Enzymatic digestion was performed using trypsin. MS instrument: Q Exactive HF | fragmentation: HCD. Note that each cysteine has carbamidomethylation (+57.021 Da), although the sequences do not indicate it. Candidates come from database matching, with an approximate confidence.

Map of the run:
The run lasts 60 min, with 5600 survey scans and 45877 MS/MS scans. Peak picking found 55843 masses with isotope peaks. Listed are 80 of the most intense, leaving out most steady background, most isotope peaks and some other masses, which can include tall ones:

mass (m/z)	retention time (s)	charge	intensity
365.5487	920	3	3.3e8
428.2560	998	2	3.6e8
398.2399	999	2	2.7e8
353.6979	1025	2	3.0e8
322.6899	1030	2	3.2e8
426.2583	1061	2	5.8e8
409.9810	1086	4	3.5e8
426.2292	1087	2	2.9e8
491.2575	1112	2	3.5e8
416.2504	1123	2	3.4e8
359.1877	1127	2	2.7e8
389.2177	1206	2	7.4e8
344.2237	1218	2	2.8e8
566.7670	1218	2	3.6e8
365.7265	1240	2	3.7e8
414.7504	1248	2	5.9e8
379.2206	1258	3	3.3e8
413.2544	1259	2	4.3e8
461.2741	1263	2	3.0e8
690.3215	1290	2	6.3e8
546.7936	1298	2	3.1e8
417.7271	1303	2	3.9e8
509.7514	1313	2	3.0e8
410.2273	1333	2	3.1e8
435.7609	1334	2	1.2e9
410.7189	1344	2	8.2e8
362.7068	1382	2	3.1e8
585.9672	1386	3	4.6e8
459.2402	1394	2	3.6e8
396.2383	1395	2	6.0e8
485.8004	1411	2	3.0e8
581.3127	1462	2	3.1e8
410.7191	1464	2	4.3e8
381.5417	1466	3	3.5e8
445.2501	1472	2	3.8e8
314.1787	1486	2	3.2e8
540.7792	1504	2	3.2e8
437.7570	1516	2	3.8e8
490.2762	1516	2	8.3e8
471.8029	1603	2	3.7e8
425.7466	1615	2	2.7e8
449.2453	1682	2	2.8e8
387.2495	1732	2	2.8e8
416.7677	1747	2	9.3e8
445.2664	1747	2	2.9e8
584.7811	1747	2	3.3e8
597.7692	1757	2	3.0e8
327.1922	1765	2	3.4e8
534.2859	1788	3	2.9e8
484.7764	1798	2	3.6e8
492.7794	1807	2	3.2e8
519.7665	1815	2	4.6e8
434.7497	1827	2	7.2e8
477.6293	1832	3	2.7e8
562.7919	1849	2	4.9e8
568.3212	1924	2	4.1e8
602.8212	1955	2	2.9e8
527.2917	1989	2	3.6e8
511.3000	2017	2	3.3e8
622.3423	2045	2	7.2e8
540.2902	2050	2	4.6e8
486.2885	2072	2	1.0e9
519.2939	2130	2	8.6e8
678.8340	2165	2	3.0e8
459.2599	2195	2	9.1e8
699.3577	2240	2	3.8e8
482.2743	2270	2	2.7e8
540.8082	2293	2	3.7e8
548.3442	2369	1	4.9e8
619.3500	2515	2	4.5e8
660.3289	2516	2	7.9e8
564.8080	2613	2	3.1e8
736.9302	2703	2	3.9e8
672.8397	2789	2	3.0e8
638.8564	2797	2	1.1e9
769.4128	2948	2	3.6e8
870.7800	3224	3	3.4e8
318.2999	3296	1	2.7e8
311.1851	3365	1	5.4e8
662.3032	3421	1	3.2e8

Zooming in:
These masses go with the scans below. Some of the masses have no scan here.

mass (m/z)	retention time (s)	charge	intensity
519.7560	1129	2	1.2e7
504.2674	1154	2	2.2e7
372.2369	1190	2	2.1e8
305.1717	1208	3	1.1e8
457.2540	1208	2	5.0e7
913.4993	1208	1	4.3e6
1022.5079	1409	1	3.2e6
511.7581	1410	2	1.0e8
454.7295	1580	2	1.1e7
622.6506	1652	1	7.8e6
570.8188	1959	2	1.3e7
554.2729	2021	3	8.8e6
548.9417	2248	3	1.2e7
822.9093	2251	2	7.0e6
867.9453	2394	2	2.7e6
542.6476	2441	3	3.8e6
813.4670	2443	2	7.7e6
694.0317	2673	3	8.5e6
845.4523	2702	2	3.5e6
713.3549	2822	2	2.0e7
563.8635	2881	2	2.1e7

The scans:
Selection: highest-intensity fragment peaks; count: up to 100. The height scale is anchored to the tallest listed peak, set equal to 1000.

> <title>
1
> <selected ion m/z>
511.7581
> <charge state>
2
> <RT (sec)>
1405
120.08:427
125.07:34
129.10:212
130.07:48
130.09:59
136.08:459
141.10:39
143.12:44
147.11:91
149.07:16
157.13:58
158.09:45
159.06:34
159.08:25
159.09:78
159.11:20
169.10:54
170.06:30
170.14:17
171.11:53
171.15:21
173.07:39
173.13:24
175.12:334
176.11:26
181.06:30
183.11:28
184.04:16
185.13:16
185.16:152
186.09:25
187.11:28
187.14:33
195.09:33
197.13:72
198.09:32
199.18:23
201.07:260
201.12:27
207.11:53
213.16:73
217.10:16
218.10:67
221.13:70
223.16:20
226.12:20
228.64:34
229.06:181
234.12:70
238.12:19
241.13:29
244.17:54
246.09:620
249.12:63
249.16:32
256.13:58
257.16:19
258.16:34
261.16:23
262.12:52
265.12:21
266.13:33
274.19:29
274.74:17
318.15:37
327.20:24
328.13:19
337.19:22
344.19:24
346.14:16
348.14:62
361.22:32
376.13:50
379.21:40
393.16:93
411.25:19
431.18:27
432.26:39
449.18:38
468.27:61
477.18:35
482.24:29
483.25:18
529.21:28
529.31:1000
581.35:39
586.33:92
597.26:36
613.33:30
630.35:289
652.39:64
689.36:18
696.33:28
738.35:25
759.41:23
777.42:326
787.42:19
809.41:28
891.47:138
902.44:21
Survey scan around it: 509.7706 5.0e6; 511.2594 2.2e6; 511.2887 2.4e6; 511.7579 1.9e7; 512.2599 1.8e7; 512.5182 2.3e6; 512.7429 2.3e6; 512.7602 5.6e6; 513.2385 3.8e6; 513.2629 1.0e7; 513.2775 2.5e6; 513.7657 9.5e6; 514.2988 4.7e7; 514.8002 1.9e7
Candidates:
1) MNFTPASVR (prob. 99%)
Annotated peaks: 175.12 = y1; 274.19 = y2; 361.22 = y3; 432.26 = y4; 529.31 = y5; 630.35 = y6; 777.42 = y7; 891.47 = y8; 246.09 = b2; 393.16 = b3; 158.09 = y1-NH3; 257.16 = y2-NH3; 344.19 = y3-NH3; 613.33 = y6-NH3; 759.41 = y7-H2O; 229.06 = b2-NH3; 376.13 = b3-NH3; 477.18 = b4-NH3; 218.10 = a2; 141.10 = internal PA-CO; 159.08 = internal AS; 159.11 = internal SV-CO; 169.10 = internal PA; 187.11 = internal SV; 221.13 = internal FT-CO; 234.12 = internal NF-CO; 238.12 = internal PAS-H2O; 249.12 = internal FT; 256.13 = internal PAS; 262.12 = internal NF; 120.08 = immonium F

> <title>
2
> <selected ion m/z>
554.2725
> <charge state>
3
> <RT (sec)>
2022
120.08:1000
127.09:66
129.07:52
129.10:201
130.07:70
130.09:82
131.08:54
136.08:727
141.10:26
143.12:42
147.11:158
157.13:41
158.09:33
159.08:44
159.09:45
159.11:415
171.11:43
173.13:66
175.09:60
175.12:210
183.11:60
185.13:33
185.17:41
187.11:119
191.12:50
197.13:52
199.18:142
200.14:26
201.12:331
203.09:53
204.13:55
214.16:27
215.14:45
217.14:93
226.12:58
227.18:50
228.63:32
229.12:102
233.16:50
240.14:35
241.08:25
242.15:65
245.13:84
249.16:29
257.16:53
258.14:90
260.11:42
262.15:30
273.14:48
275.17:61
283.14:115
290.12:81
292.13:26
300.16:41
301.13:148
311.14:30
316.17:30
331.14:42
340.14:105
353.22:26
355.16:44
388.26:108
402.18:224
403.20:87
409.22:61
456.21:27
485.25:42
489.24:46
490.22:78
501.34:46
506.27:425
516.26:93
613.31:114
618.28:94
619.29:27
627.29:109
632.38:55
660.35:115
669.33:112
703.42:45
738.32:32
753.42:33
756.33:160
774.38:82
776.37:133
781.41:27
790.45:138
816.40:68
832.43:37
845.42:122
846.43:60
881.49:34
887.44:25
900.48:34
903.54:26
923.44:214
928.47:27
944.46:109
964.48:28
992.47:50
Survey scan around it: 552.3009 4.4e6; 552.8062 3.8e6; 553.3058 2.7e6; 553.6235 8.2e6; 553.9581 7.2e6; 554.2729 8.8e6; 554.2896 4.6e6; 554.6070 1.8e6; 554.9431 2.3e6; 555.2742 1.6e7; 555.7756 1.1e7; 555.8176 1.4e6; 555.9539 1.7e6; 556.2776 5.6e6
Candidates:
1) RWM[+15.9949]QVGAFYPFSR (prob. 99%)
Annotated peaks: 175.12 = y1; 262.15 = y2; 409.22 = y3; 506.27 = y4; 669.33 = y5; 816.40 = y6; 887.44 = y7; 944.46 = y8; 490.22 = b3; 618.28 = b4; 774.38 = b6; 845.42 = b7; 992.47 = b8; 158.09 = y1-NH3; 245.13 = y2-NH3; 489.24 = y4-NH3; 301.13 = b4-NH3^2; 781.41 = b7-CH4SO; 964.48 = a8; 120.08 = immonium F; 136.08 = immonium Y; 159.09 = immonium W

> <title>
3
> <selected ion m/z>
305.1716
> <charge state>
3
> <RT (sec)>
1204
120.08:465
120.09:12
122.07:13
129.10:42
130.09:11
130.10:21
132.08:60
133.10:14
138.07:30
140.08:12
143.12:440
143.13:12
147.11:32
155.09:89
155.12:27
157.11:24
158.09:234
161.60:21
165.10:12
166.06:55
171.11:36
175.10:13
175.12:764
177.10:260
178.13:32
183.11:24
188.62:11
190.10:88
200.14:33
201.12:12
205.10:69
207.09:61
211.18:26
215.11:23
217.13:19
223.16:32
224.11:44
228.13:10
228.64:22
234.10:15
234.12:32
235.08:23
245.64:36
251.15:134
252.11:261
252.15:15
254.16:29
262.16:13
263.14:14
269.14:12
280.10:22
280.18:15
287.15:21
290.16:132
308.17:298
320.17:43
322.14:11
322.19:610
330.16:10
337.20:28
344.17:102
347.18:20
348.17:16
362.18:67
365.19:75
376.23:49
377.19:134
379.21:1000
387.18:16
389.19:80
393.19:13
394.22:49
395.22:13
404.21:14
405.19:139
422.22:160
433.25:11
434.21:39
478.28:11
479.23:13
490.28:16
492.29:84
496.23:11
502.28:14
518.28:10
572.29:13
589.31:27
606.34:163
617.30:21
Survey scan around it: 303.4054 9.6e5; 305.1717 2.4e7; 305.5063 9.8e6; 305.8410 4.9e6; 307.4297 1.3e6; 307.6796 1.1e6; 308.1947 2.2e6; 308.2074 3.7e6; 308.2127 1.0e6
Candidates:
1) GLHNLGFR (prob. 99%)
Annotated peaks: 175.12 = y1; 322.19 = y2; 161.60 = y2^2; 379.21 = y3; 492.29 = y4; 606.34 = y5; 171.11 = b2; 308.17 = b3; 422.22 = b4; 157.11 = y1-H2O; 158.09 = y1-NH3; 362.18 = y3-NH3; 589.31 = y5-NH3; 290.16 = b3-H2O; 404.21 = b4-H2O; 405.19 = b4-NH3; 143.12 = a2; 280.18 = a3; 394.22 = a4; 177.10 = internal GF-CO; 200.14 = internal NL-CO; 205.10 = internal GF; 223.16 = internal LH-CO; 224.11 = internal HN-CO; 228.13 = internal NL; 251.15 = internal LH; 252.11 = internal HN; 365.19 = internal LHN; 120.08 = immonium F

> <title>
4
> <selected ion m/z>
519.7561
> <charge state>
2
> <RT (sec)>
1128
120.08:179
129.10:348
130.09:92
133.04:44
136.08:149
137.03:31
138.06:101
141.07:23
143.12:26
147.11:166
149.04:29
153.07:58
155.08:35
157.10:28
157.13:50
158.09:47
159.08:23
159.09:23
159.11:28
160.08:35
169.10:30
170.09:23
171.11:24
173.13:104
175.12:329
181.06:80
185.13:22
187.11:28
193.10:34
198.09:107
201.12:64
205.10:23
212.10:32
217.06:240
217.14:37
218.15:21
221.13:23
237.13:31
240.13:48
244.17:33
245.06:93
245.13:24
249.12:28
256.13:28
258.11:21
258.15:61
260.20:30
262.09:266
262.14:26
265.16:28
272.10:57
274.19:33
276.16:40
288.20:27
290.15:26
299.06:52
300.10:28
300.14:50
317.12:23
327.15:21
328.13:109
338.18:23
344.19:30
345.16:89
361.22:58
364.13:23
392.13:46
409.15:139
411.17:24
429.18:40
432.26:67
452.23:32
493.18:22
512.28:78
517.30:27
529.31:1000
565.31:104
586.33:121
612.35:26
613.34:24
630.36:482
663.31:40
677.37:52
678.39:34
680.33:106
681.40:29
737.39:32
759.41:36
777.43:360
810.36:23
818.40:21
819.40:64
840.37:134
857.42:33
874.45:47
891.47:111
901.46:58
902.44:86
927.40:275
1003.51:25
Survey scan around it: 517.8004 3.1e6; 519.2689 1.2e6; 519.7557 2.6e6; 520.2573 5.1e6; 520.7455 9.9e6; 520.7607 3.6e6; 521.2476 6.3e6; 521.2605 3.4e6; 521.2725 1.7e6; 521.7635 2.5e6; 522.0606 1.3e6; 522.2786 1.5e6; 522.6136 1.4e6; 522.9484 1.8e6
Against scan 1, this peptide measures about 16.00 Da heavier. Recurring here: that scan's y1, y2, y3, y4, y5, y6, y7 and y8. Moved by the same mass: that scan's b2 to 262.09, b3 to 409.15.
Candidates:
1) M[+15.9949]NFTPASVR (prob. 99%)
Annotated peaks: 175.12 = y1; 274.19 = y2; 361.22 = y3; 432.26 = y4; 529.31 = y5; 265.16 = y5^2; 630.36 = y6; 777.43 = y7; 891.47 = y8; 262.09 = b2; 409.15 = b3; 158.09 = y1-NH3; 344.19 = y3-NH3; 512.28 = y5-NH3; 612.35 = y6-H2O; 759.41 = y7-H2O; 874.45 = y8-NH3; 198.09 = b2-CH4SO; 245.06 = b2-NH3; 345.16 = b3-CH4SO; 392.13 = b3-NH3; 493.18 = b4-NH3; 141.07 = internal AS-H2O; 159.08 = internal AS; 159.11 = internal SV-CO; 169.10 = internal PA; 187.11 = internal SV; 221.13 = internal FT-CO; 240.13 = internal ASV-H2O; 249.12 = internal FT; 256.13 = internal PAS; 258.15 = internal ASV; 120.08 = immonium F

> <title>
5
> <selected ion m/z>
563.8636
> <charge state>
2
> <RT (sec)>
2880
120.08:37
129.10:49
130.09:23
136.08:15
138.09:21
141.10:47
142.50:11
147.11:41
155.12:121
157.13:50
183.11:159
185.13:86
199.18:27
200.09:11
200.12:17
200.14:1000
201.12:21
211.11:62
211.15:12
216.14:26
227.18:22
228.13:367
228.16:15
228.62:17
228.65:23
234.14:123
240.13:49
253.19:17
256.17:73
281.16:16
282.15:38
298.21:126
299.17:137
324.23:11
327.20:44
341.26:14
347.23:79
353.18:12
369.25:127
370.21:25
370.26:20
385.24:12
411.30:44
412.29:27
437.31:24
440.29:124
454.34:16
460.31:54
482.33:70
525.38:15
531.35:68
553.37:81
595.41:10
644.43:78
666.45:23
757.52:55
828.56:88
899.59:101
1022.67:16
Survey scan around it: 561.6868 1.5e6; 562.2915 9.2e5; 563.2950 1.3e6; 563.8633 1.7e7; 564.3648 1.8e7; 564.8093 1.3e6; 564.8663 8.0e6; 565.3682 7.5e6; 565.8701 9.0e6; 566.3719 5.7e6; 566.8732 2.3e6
Candidates:
1) NLAALIALISK (prob. 99%)
Annotated peaks: 147.11 = y1; 234.14 = y2; 347.23 = y3; 460.31 = y4; 531.35 = y5; 644.43 = y6; 757.52 = y7; 828.56 = y8; 899.59 = y9; 228.13 = b2; 299.17 = b3; 370.21 = b4; 129.10 = y1-H2O; 130.09 = y1-NH3; 216.14 = y2-H2O; 370.26 = y7-H2O^2; 211.11 = b2-NH3; 281.16 = b3-H2O; 282.15 = b3-NH3; 353.18 = b4-NH3; 200.14 = a2; 157.13 = internal LA-CO; 185.13 = internal LA; 199.18 = internal LI-CO; 227.18 = internal LI; 256.17 = internal LAA; 298.21 = internal ALI; 369.25 = internal LAAL; 411.30 = internal LIAL

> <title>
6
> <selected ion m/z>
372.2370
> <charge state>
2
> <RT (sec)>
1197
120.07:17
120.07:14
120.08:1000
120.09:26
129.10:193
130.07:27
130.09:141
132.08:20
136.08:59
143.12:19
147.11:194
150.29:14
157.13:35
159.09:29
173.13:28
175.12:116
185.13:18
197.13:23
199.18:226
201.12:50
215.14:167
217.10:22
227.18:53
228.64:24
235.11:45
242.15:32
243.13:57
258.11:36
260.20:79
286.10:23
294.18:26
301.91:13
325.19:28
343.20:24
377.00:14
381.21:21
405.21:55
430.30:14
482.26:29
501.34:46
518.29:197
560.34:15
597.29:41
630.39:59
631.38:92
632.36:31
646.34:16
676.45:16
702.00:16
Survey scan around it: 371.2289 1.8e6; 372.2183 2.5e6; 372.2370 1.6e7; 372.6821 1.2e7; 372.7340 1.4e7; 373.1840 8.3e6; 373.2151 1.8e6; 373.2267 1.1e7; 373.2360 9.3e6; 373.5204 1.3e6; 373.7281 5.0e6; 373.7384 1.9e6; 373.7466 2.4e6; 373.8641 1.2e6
Candidates:
1) LEAVALK (prob. 80%)
Annotated peaks: 147.11 = y1; 260.20 = y2; 430.30 = y4; 501.34 = y5; 630.39 = y6; 243.13 = b2; 129.10 = y1-H2O; 130.09 = y1-NH3; 215.14 = a2; 242.15 = internal AVA

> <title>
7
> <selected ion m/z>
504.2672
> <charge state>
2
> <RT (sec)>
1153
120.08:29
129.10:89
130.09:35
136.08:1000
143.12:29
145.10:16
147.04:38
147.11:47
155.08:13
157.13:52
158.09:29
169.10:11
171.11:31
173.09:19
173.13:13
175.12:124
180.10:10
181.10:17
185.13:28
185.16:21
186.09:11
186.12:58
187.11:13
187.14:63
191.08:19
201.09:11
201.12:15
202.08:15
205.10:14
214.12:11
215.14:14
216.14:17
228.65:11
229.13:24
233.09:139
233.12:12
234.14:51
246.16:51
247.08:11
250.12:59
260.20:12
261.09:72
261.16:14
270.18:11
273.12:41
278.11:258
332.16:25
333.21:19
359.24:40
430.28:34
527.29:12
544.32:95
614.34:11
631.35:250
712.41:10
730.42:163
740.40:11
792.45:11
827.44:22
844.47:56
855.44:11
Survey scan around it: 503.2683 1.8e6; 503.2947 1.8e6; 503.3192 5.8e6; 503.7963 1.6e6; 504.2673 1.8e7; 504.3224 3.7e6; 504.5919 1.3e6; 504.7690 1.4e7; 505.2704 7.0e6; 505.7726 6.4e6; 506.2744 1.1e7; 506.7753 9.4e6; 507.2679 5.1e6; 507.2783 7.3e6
Candidates:
1) YNVSNAIAR (prob. 99%)
Annotated peaks: 175.12 = y1; 246.16 = y2; 359.24 = y3; 430.28 = y4; 544.32 = y5; 631.35 = y6; 730.42 = y7; 844.47 = y8; 278.11 = b2; 158.09 = y1-NH3; 229.13 = y2-NH3; 527.29 = y5-NH3; 712.41 = y7-H2O; 827.44 = y8-NH3; 261.09 = b2-NH3; 250.12 = a2; 157.13 = internal AI-CO; 169.10 = internal VS-H2O; 185.13 = internal AI; 186.09 = internal NA; 186.12 = internal NV-CO; 187.11 = internal VS; 202.08 = internal SN; 214.12 = internal NV; 273.12 = internal SNA; 136.08 = immonium Y

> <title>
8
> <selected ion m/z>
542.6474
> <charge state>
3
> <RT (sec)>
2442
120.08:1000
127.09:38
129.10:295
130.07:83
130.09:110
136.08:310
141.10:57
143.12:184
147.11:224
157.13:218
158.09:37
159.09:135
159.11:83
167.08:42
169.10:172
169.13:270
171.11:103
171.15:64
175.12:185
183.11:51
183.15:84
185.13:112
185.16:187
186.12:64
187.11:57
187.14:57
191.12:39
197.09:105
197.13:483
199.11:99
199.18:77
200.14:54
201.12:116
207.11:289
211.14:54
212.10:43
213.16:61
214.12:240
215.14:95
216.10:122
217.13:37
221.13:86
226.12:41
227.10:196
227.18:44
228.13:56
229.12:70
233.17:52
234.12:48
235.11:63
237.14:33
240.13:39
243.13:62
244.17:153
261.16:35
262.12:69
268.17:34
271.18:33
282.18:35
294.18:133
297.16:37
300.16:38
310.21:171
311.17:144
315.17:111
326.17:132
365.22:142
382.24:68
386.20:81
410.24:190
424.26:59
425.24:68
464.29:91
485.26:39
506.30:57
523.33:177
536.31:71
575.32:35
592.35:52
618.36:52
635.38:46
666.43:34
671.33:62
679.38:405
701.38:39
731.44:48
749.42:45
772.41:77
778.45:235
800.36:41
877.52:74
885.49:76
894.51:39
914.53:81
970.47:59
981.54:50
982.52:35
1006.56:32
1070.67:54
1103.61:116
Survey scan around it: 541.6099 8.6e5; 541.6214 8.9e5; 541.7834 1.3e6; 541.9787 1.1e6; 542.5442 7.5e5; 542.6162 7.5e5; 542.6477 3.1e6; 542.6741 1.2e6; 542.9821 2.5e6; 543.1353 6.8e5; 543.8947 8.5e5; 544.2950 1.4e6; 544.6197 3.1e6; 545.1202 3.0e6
Candidates:
1) VNPVIPEVVSQVAFK (prob. 99%)
Annotated peaks: 147.11 = y1; 294.18 = y2; 365.22 = y3; 183.11 = y3^2; 464.29 = y4; 679.38 = y6; 778.45 = y7; 877.52 = y8; 1006.56 = y9; 1103.61 = y10; 214.12 = b2; 311.17 = b3; 410.24 = b4; 523.33 = b5; 749.42 = b7; 129.10 = y1-H2O; 130.09 = y1-NH3; 575.32 = y5-NH3; 197.09 = b2-NH3; 506.30 = b5-NH3; 186.12 = a2; 382.24 = a4; 297.16 = internal VSQ-H2O; 310.21 = internal PVI; 315.17 = internal VSQ; 326.17 = internal PEV; 386.20 = internal SQVA; 424.26 = internal NPVI; 536.31 = internal PVIPE; 635.38 = internal PVIPEV; 120.08 = immonium F

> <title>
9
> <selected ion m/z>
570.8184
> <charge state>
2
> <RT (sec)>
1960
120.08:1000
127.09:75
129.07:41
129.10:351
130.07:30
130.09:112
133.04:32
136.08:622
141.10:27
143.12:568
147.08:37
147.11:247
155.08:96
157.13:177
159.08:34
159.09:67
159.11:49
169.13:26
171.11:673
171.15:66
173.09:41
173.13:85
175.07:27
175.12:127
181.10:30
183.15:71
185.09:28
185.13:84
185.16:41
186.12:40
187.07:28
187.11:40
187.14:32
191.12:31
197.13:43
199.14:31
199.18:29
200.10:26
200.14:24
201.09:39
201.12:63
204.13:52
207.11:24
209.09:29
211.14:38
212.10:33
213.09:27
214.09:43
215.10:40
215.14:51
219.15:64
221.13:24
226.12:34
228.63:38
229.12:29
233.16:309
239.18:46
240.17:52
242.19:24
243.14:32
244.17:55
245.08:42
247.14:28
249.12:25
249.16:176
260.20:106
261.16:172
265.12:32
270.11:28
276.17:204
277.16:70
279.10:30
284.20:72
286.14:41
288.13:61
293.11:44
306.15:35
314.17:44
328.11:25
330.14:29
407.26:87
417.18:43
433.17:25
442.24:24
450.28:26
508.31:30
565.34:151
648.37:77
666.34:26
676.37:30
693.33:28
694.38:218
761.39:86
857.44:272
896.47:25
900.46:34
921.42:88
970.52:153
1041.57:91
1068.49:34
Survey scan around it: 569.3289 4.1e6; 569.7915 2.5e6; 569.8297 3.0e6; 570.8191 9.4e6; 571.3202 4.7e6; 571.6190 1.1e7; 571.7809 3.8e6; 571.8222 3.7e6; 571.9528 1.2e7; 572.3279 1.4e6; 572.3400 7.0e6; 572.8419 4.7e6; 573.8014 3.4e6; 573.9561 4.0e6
Candidates:
1) VALYEGTFLK (prob. 99%)
Annotated peaks: 147.11 = y1; 260.20 = y2; 407.26 = y3; 508.31 = y4; 565.34 = y5; 694.38 = y6; 857.44 = y7; 970.52 = y8; 1041.57 = y9; 171.11 = b2; 284.20 = b3; 129.10 = y1-H2O; 130.09 = y1-NH3; 242.19 = y2-H2O; 676.37 = y6-H2O; 143.12 = a2; 157.13 = internal AL-CO; 159.08 = internal GT; 185.13 = internal AL; 187.07 = internal EG; 221.13 = internal TF-CO; 233.16 = internal FL-CO; 249.12 = internal TF; 249.16 = internal LY-CO; 261.16 = internal FL; 265.12 = internal YE-CO; 277.16 = internal LY; 288.13 = internal GTF-H2O; 293.11 = internal YE; 306.15 = internal GTF; 120.08 = immonium F; 136.08 = immonium Y

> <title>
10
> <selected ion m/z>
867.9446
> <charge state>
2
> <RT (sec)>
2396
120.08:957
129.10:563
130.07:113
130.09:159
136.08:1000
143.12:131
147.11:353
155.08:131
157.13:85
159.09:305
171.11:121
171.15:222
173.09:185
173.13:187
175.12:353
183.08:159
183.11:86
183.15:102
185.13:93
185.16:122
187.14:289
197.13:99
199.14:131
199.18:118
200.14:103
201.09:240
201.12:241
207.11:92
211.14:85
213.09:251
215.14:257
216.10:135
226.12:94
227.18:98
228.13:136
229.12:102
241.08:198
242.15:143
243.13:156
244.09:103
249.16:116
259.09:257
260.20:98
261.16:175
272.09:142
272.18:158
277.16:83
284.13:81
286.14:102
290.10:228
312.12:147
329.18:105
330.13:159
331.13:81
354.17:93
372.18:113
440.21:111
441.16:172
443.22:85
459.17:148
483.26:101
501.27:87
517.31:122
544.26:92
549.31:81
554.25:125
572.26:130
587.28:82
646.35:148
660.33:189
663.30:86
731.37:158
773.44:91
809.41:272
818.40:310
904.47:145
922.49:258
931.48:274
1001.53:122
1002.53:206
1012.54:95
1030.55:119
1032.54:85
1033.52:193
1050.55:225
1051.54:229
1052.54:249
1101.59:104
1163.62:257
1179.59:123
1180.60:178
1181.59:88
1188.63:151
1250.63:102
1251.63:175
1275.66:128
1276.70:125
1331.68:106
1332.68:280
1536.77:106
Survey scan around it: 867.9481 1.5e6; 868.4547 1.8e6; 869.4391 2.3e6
Candidates:
1) EAEELLQLYEEQLK (prob. 99%)
Annotated peaks: 147.11 = y1; 260.20 = y2; 517.31 = y4; 646.35 = y5; 809.41 = y6; 922.49 = y7; 1050.55 = y8; 1163.62 = y9; 1276.70 = y10; 201.09 = b2; 330.13 = b3; 459.17 = b4; 572.26 = b5; 129.10 = y1-H2O; 130.09 = y1-NH3; 904.47 = y7-H2O; 1032.54 = y8-H2O; 1033.52 = y8-NH3; 183.08 = b2-H2O; 312.12 = b3-H2O; 441.16 = b4-H2O; 554.25 = b5-H2O; 173.09 = a2; 544.26 = a5; 443.22 = internal AEEL; 136.08 = immonium Y; 1051.54 = y8 M+1; 1052.54 = y8 M+2

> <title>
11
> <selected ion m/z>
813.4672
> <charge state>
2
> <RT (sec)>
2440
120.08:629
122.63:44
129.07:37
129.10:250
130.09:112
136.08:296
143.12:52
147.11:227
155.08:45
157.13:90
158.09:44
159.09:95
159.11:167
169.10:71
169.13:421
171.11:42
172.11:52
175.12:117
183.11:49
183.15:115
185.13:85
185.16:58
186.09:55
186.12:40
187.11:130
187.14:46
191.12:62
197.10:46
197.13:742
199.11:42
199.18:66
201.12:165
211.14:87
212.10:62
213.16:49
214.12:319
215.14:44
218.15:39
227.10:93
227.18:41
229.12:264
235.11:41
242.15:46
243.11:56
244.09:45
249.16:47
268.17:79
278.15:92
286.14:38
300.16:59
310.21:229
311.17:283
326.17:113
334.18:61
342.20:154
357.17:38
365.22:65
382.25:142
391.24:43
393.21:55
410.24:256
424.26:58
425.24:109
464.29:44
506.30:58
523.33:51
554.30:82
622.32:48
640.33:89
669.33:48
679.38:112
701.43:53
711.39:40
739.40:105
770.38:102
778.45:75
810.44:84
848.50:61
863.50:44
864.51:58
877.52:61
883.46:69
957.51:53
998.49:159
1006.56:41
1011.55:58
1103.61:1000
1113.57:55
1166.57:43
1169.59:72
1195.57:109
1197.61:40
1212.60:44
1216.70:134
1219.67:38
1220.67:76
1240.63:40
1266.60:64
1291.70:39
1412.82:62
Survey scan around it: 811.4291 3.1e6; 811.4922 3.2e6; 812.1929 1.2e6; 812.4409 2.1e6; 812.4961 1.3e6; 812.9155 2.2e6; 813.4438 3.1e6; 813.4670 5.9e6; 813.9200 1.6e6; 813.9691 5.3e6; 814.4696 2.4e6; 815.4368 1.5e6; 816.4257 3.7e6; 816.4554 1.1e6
The same neutral mass as scan 8, in a different charge state and at about the same time. Shared peaks include scan 8's y1, y3, y4, y6, y7, y8, y9 and y10.
Candidates:
1) VNPVIPEVVSQVAFK (prob. 98%)
Annotated peaks: 147.11 = y1; 365.22 = y3; 464.29 = y4; 679.38 = y6; 778.45 = y7; 877.52 = y8; 1006.56 = y9; 1103.61 = y10; 1216.70 = y11; 1412.82 = y13; 214.12 = b2; 311.17 = b3; 410.24 = b4; 523.33 = b5; 848.50 = b8; 129.10 = y1-H2O; 130.09 = y1-NH3; 197.10 = b2-NH3; 393.21 = b4-NH3; 506.30 = b5-NH3; 186.12 = a2; 382.25 = a4; 310.21 = internal PVI; 326.17 = internal PEV; 424.26 = internal NPVI; 425.24 = internal PEVV; 640.33 = internal PEVVSQ; 120.08 = immonium F

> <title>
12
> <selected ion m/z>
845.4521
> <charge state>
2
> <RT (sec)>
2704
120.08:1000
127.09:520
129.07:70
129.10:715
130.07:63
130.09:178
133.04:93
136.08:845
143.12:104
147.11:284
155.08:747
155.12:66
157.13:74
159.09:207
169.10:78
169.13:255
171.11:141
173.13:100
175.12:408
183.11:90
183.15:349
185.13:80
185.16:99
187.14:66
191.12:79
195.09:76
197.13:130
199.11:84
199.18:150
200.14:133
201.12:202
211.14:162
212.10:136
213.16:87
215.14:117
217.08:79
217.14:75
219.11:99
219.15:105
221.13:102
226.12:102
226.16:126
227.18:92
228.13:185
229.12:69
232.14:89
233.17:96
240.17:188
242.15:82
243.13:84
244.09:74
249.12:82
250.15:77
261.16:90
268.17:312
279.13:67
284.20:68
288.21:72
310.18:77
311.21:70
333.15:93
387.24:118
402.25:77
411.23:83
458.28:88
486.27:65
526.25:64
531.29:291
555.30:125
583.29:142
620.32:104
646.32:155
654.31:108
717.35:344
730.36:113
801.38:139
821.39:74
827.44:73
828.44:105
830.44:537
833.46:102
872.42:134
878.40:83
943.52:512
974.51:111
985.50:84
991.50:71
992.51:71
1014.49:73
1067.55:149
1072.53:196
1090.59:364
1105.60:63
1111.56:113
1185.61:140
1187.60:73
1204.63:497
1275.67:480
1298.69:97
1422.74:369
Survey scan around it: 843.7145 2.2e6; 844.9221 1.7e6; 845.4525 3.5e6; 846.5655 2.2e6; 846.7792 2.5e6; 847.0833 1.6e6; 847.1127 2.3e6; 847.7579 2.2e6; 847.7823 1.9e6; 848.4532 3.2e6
Candidates: not identified

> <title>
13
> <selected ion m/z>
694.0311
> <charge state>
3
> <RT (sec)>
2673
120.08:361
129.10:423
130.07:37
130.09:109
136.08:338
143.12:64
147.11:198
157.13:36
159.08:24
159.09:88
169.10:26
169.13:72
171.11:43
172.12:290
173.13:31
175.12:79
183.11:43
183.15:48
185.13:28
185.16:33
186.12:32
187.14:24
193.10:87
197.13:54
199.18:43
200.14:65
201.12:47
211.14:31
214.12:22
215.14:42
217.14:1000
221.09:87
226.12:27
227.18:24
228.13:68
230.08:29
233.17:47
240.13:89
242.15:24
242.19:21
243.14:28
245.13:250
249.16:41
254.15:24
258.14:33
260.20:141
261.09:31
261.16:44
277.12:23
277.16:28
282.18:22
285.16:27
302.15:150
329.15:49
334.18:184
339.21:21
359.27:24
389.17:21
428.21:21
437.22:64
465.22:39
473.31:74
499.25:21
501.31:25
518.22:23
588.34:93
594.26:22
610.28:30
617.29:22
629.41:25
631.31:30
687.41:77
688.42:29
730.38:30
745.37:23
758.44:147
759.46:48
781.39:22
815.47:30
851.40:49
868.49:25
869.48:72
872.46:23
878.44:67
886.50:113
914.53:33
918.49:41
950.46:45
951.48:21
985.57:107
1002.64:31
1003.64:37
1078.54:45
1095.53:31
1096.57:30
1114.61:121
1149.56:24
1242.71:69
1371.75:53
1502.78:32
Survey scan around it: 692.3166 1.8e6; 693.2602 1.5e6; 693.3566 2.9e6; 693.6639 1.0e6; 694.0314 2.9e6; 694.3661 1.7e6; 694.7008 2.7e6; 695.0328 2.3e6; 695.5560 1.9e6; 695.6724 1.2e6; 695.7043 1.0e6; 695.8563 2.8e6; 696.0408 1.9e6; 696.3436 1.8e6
Candidates:
1) MLGYLMEKEVQAVDNVLK (prob. 99%)
Annotated peaks: 147.11 = y1; 260.20 = y2; 359.27 = y3; 473.31 = y4; 588.34 = y5; 687.41 = y6; 758.44 = y7; 886.50 = y8; 985.57 = y9; 1114.61 = y10; 1242.71 = y11; 1371.75 = y12; 1502.78 = y13; 918.49 = y16^2; 245.13 = b2; 302.15 = b3; 465.22 = b4; 1095.53 = b9; 129.10 = y1-H2O; 130.09 = y1-NH3; 242.19 = y2-H2O; 868.49 = y8-H2O; 869.48 = y8-NH3; 217.14 = a2; 437.22 = a4; 143.12 = internal LG-CO; 171.11 = internal LG; 186.12 = internal NV-CO; 193.10 = internal GY-CO; 200.14 = internal VQ-CO; 214.12 = internal NV; 221.09 = internal GY; 228.13 = internal VQ; 230.08 = internal DN; 240.13 = internal EK-H2O; 249.16 = internal YL-CO; 258.14 = internal EK; 261.09 = internal ME; 277.16 = internal YL; 329.15 = internal VDN; 334.18 = internal LGY; 428.21 = internal EVQA; 136.08 = immonium Y

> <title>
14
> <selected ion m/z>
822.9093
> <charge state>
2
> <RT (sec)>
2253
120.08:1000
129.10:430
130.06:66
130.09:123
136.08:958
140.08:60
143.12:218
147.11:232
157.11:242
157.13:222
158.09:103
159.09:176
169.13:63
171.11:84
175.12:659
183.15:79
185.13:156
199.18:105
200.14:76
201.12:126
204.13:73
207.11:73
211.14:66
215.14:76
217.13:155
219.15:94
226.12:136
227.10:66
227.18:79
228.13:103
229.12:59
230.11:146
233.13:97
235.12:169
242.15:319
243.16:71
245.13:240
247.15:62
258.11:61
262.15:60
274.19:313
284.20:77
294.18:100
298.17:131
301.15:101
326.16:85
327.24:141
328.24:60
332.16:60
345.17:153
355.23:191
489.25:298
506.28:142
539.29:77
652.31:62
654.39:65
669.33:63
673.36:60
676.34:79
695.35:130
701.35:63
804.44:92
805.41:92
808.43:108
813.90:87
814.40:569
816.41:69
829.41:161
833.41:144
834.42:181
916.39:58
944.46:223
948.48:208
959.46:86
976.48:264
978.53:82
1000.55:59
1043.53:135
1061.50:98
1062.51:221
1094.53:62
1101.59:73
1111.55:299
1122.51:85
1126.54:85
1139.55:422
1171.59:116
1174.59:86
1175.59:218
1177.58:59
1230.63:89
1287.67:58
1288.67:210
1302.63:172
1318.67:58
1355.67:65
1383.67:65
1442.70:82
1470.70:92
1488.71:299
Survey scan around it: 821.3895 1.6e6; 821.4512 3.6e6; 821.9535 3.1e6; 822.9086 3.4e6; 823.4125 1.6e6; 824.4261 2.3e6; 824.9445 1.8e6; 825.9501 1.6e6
Compared with scan 2, this peptide measures about 15.99 Da lighter. The peaks in common include scan 2's y1, y2, y4, y5, y6 and y8. Moved by the same mass: scan 2's b7 to 829.41, b8 to 976.48.
Candidates:
1) RWMQVGAFYPFSR (prob. 99%)
Annotated peaks: 175.12 = y1; 262.15 = y2; 506.28 = y4; 669.33 = y5; 816.41 = y6; 944.46 = y8; 1043.53 = y9; 1171.59 = y10; 1302.63 = y11; 1488.71 = y12; 701.35 = b5; 829.41 = b7; 976.48 = b8; 1139.55 = b9; 1383.67 = b11; 1470.70 = b12; 157.11 = y1-H2O; 158.09 = y1-NH3; 245.13 = y2-NH3; 489.25 = y4-NH3; 652.31 = y5-NH3; 326.16 = b2-NH3; 959.46 = b8-NH3; 1122.51 = b9-NH3; 673.36 = a5; 1111.55 = a9; 1355.67 = a11; 1442.70 = a12; 813.90 = parent-H2O^2; 814.40 = parent-NH3^2; 200.14 = internal QV-CO; 228.13 = internal QV; 332.16 = internal PFS; 120.08 = immonium F; 136.08 = immonium Y; 159.09 = immonium W

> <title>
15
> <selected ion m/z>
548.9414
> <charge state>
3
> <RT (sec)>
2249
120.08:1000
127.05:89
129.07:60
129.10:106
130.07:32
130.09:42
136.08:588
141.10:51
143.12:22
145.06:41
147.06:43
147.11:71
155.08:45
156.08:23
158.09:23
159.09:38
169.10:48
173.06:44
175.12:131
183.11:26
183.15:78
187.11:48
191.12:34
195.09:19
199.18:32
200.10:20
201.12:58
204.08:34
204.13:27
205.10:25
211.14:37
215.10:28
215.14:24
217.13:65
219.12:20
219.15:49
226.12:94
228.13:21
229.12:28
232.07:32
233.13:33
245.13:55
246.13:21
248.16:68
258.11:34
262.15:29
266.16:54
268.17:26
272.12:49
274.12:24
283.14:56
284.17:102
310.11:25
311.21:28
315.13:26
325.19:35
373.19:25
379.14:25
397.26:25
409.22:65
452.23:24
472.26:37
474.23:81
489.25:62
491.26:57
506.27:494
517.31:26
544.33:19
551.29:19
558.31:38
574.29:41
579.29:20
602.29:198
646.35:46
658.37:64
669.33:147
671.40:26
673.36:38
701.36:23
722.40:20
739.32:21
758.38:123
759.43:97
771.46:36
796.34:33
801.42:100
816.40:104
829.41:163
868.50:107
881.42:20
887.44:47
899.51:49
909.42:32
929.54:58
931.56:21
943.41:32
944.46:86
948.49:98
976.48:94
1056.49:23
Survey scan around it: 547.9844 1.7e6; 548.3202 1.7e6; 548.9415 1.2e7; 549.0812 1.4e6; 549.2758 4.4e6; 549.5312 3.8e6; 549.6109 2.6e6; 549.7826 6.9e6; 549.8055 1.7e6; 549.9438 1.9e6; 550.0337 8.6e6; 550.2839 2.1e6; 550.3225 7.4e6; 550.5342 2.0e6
Same neutral mass as scan 14, at another charge and at about the same time. Recurring here: scan 14's b7, b8, y1, y2, y4, y5, y6 and y8.
Candidates:
1) RWMQVGAFYPFSR (prob. 99%)
Annotated peaks: 175.12 = y1; 262.15 = y2; 409.22 = y3; 506.27 = y4; 669.33 = y5; 816.40 = y6; 887.44 = y7; 944.46 = y8; 474.23 = b3; 602.29 = b4; 701.36 = b5; 758.38 = b6; 829.41 = b7; 976.48 = b8; 158.09 = y1-NH3; 245.13 = y2-NH3; 489.25 = y4-NH3; 574.29 = a4; 673.36 = a5; 801.42 = a7; 948.49 = a8; 129.07 = internal GA; 191.12 = internal AF-CO; 219.12 = internal AF; 228.13 = internal QV; 120.08 = immonium F; 136.08 = immonium Y; 159.09 = immonium W

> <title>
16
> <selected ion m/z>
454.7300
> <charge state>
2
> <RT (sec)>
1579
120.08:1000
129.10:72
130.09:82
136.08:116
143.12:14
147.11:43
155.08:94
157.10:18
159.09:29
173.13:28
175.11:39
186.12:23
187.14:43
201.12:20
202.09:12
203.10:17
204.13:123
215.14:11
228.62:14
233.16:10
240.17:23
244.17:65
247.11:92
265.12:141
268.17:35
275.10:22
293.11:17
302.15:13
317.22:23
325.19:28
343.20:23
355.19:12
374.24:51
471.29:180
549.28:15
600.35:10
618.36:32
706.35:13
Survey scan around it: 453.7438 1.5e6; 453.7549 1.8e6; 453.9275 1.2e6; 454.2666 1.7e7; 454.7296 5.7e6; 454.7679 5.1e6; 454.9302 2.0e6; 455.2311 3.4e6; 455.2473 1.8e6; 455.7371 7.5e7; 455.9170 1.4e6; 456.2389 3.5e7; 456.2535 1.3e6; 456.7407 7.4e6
Candidates:
1) TTWFEPK (prob. 25%)
Annotated peaks: 147.11 = y1; 244.17 = y2; 706.35 = y5; 203.10 = b2; 129.10 = y1-H2O; 130.09 = y1-NH3; 355.19 = y3-H2O; 175.11 = a2; 120.08 = immonium F; 159.09 = immonium W

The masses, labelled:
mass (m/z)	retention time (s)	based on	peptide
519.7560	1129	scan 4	M[+15.9949]NFTPASVR
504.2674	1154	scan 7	YNVSNAIAR
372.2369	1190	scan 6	LEAVALK (uncertain)
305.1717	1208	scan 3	GLHNLGFR
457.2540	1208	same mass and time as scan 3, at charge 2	GLHNLGFR
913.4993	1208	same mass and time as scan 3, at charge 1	GLHNLGFR
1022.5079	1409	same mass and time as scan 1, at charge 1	MNFTPASVR
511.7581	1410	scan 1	MNFTPASVR
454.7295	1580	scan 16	TTWFEPK (only a guess)
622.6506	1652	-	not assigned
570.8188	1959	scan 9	VALYEGTFLK
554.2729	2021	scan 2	RWM[+15.9949]QVGAFYPFSR
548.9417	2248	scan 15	RWMQVGAFYPFSR
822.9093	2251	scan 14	RWMQVGAFYPFSR
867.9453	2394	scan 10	EAEELLQLYEEQLK
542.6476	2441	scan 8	VNPVIPEVVSQVAFK
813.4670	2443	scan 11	VNPVIPEVVSQVAFK
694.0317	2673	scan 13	MLGYLMEKEVQAVDNVLK
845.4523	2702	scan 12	not assigned
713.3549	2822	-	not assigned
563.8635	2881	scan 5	NLAALIALISK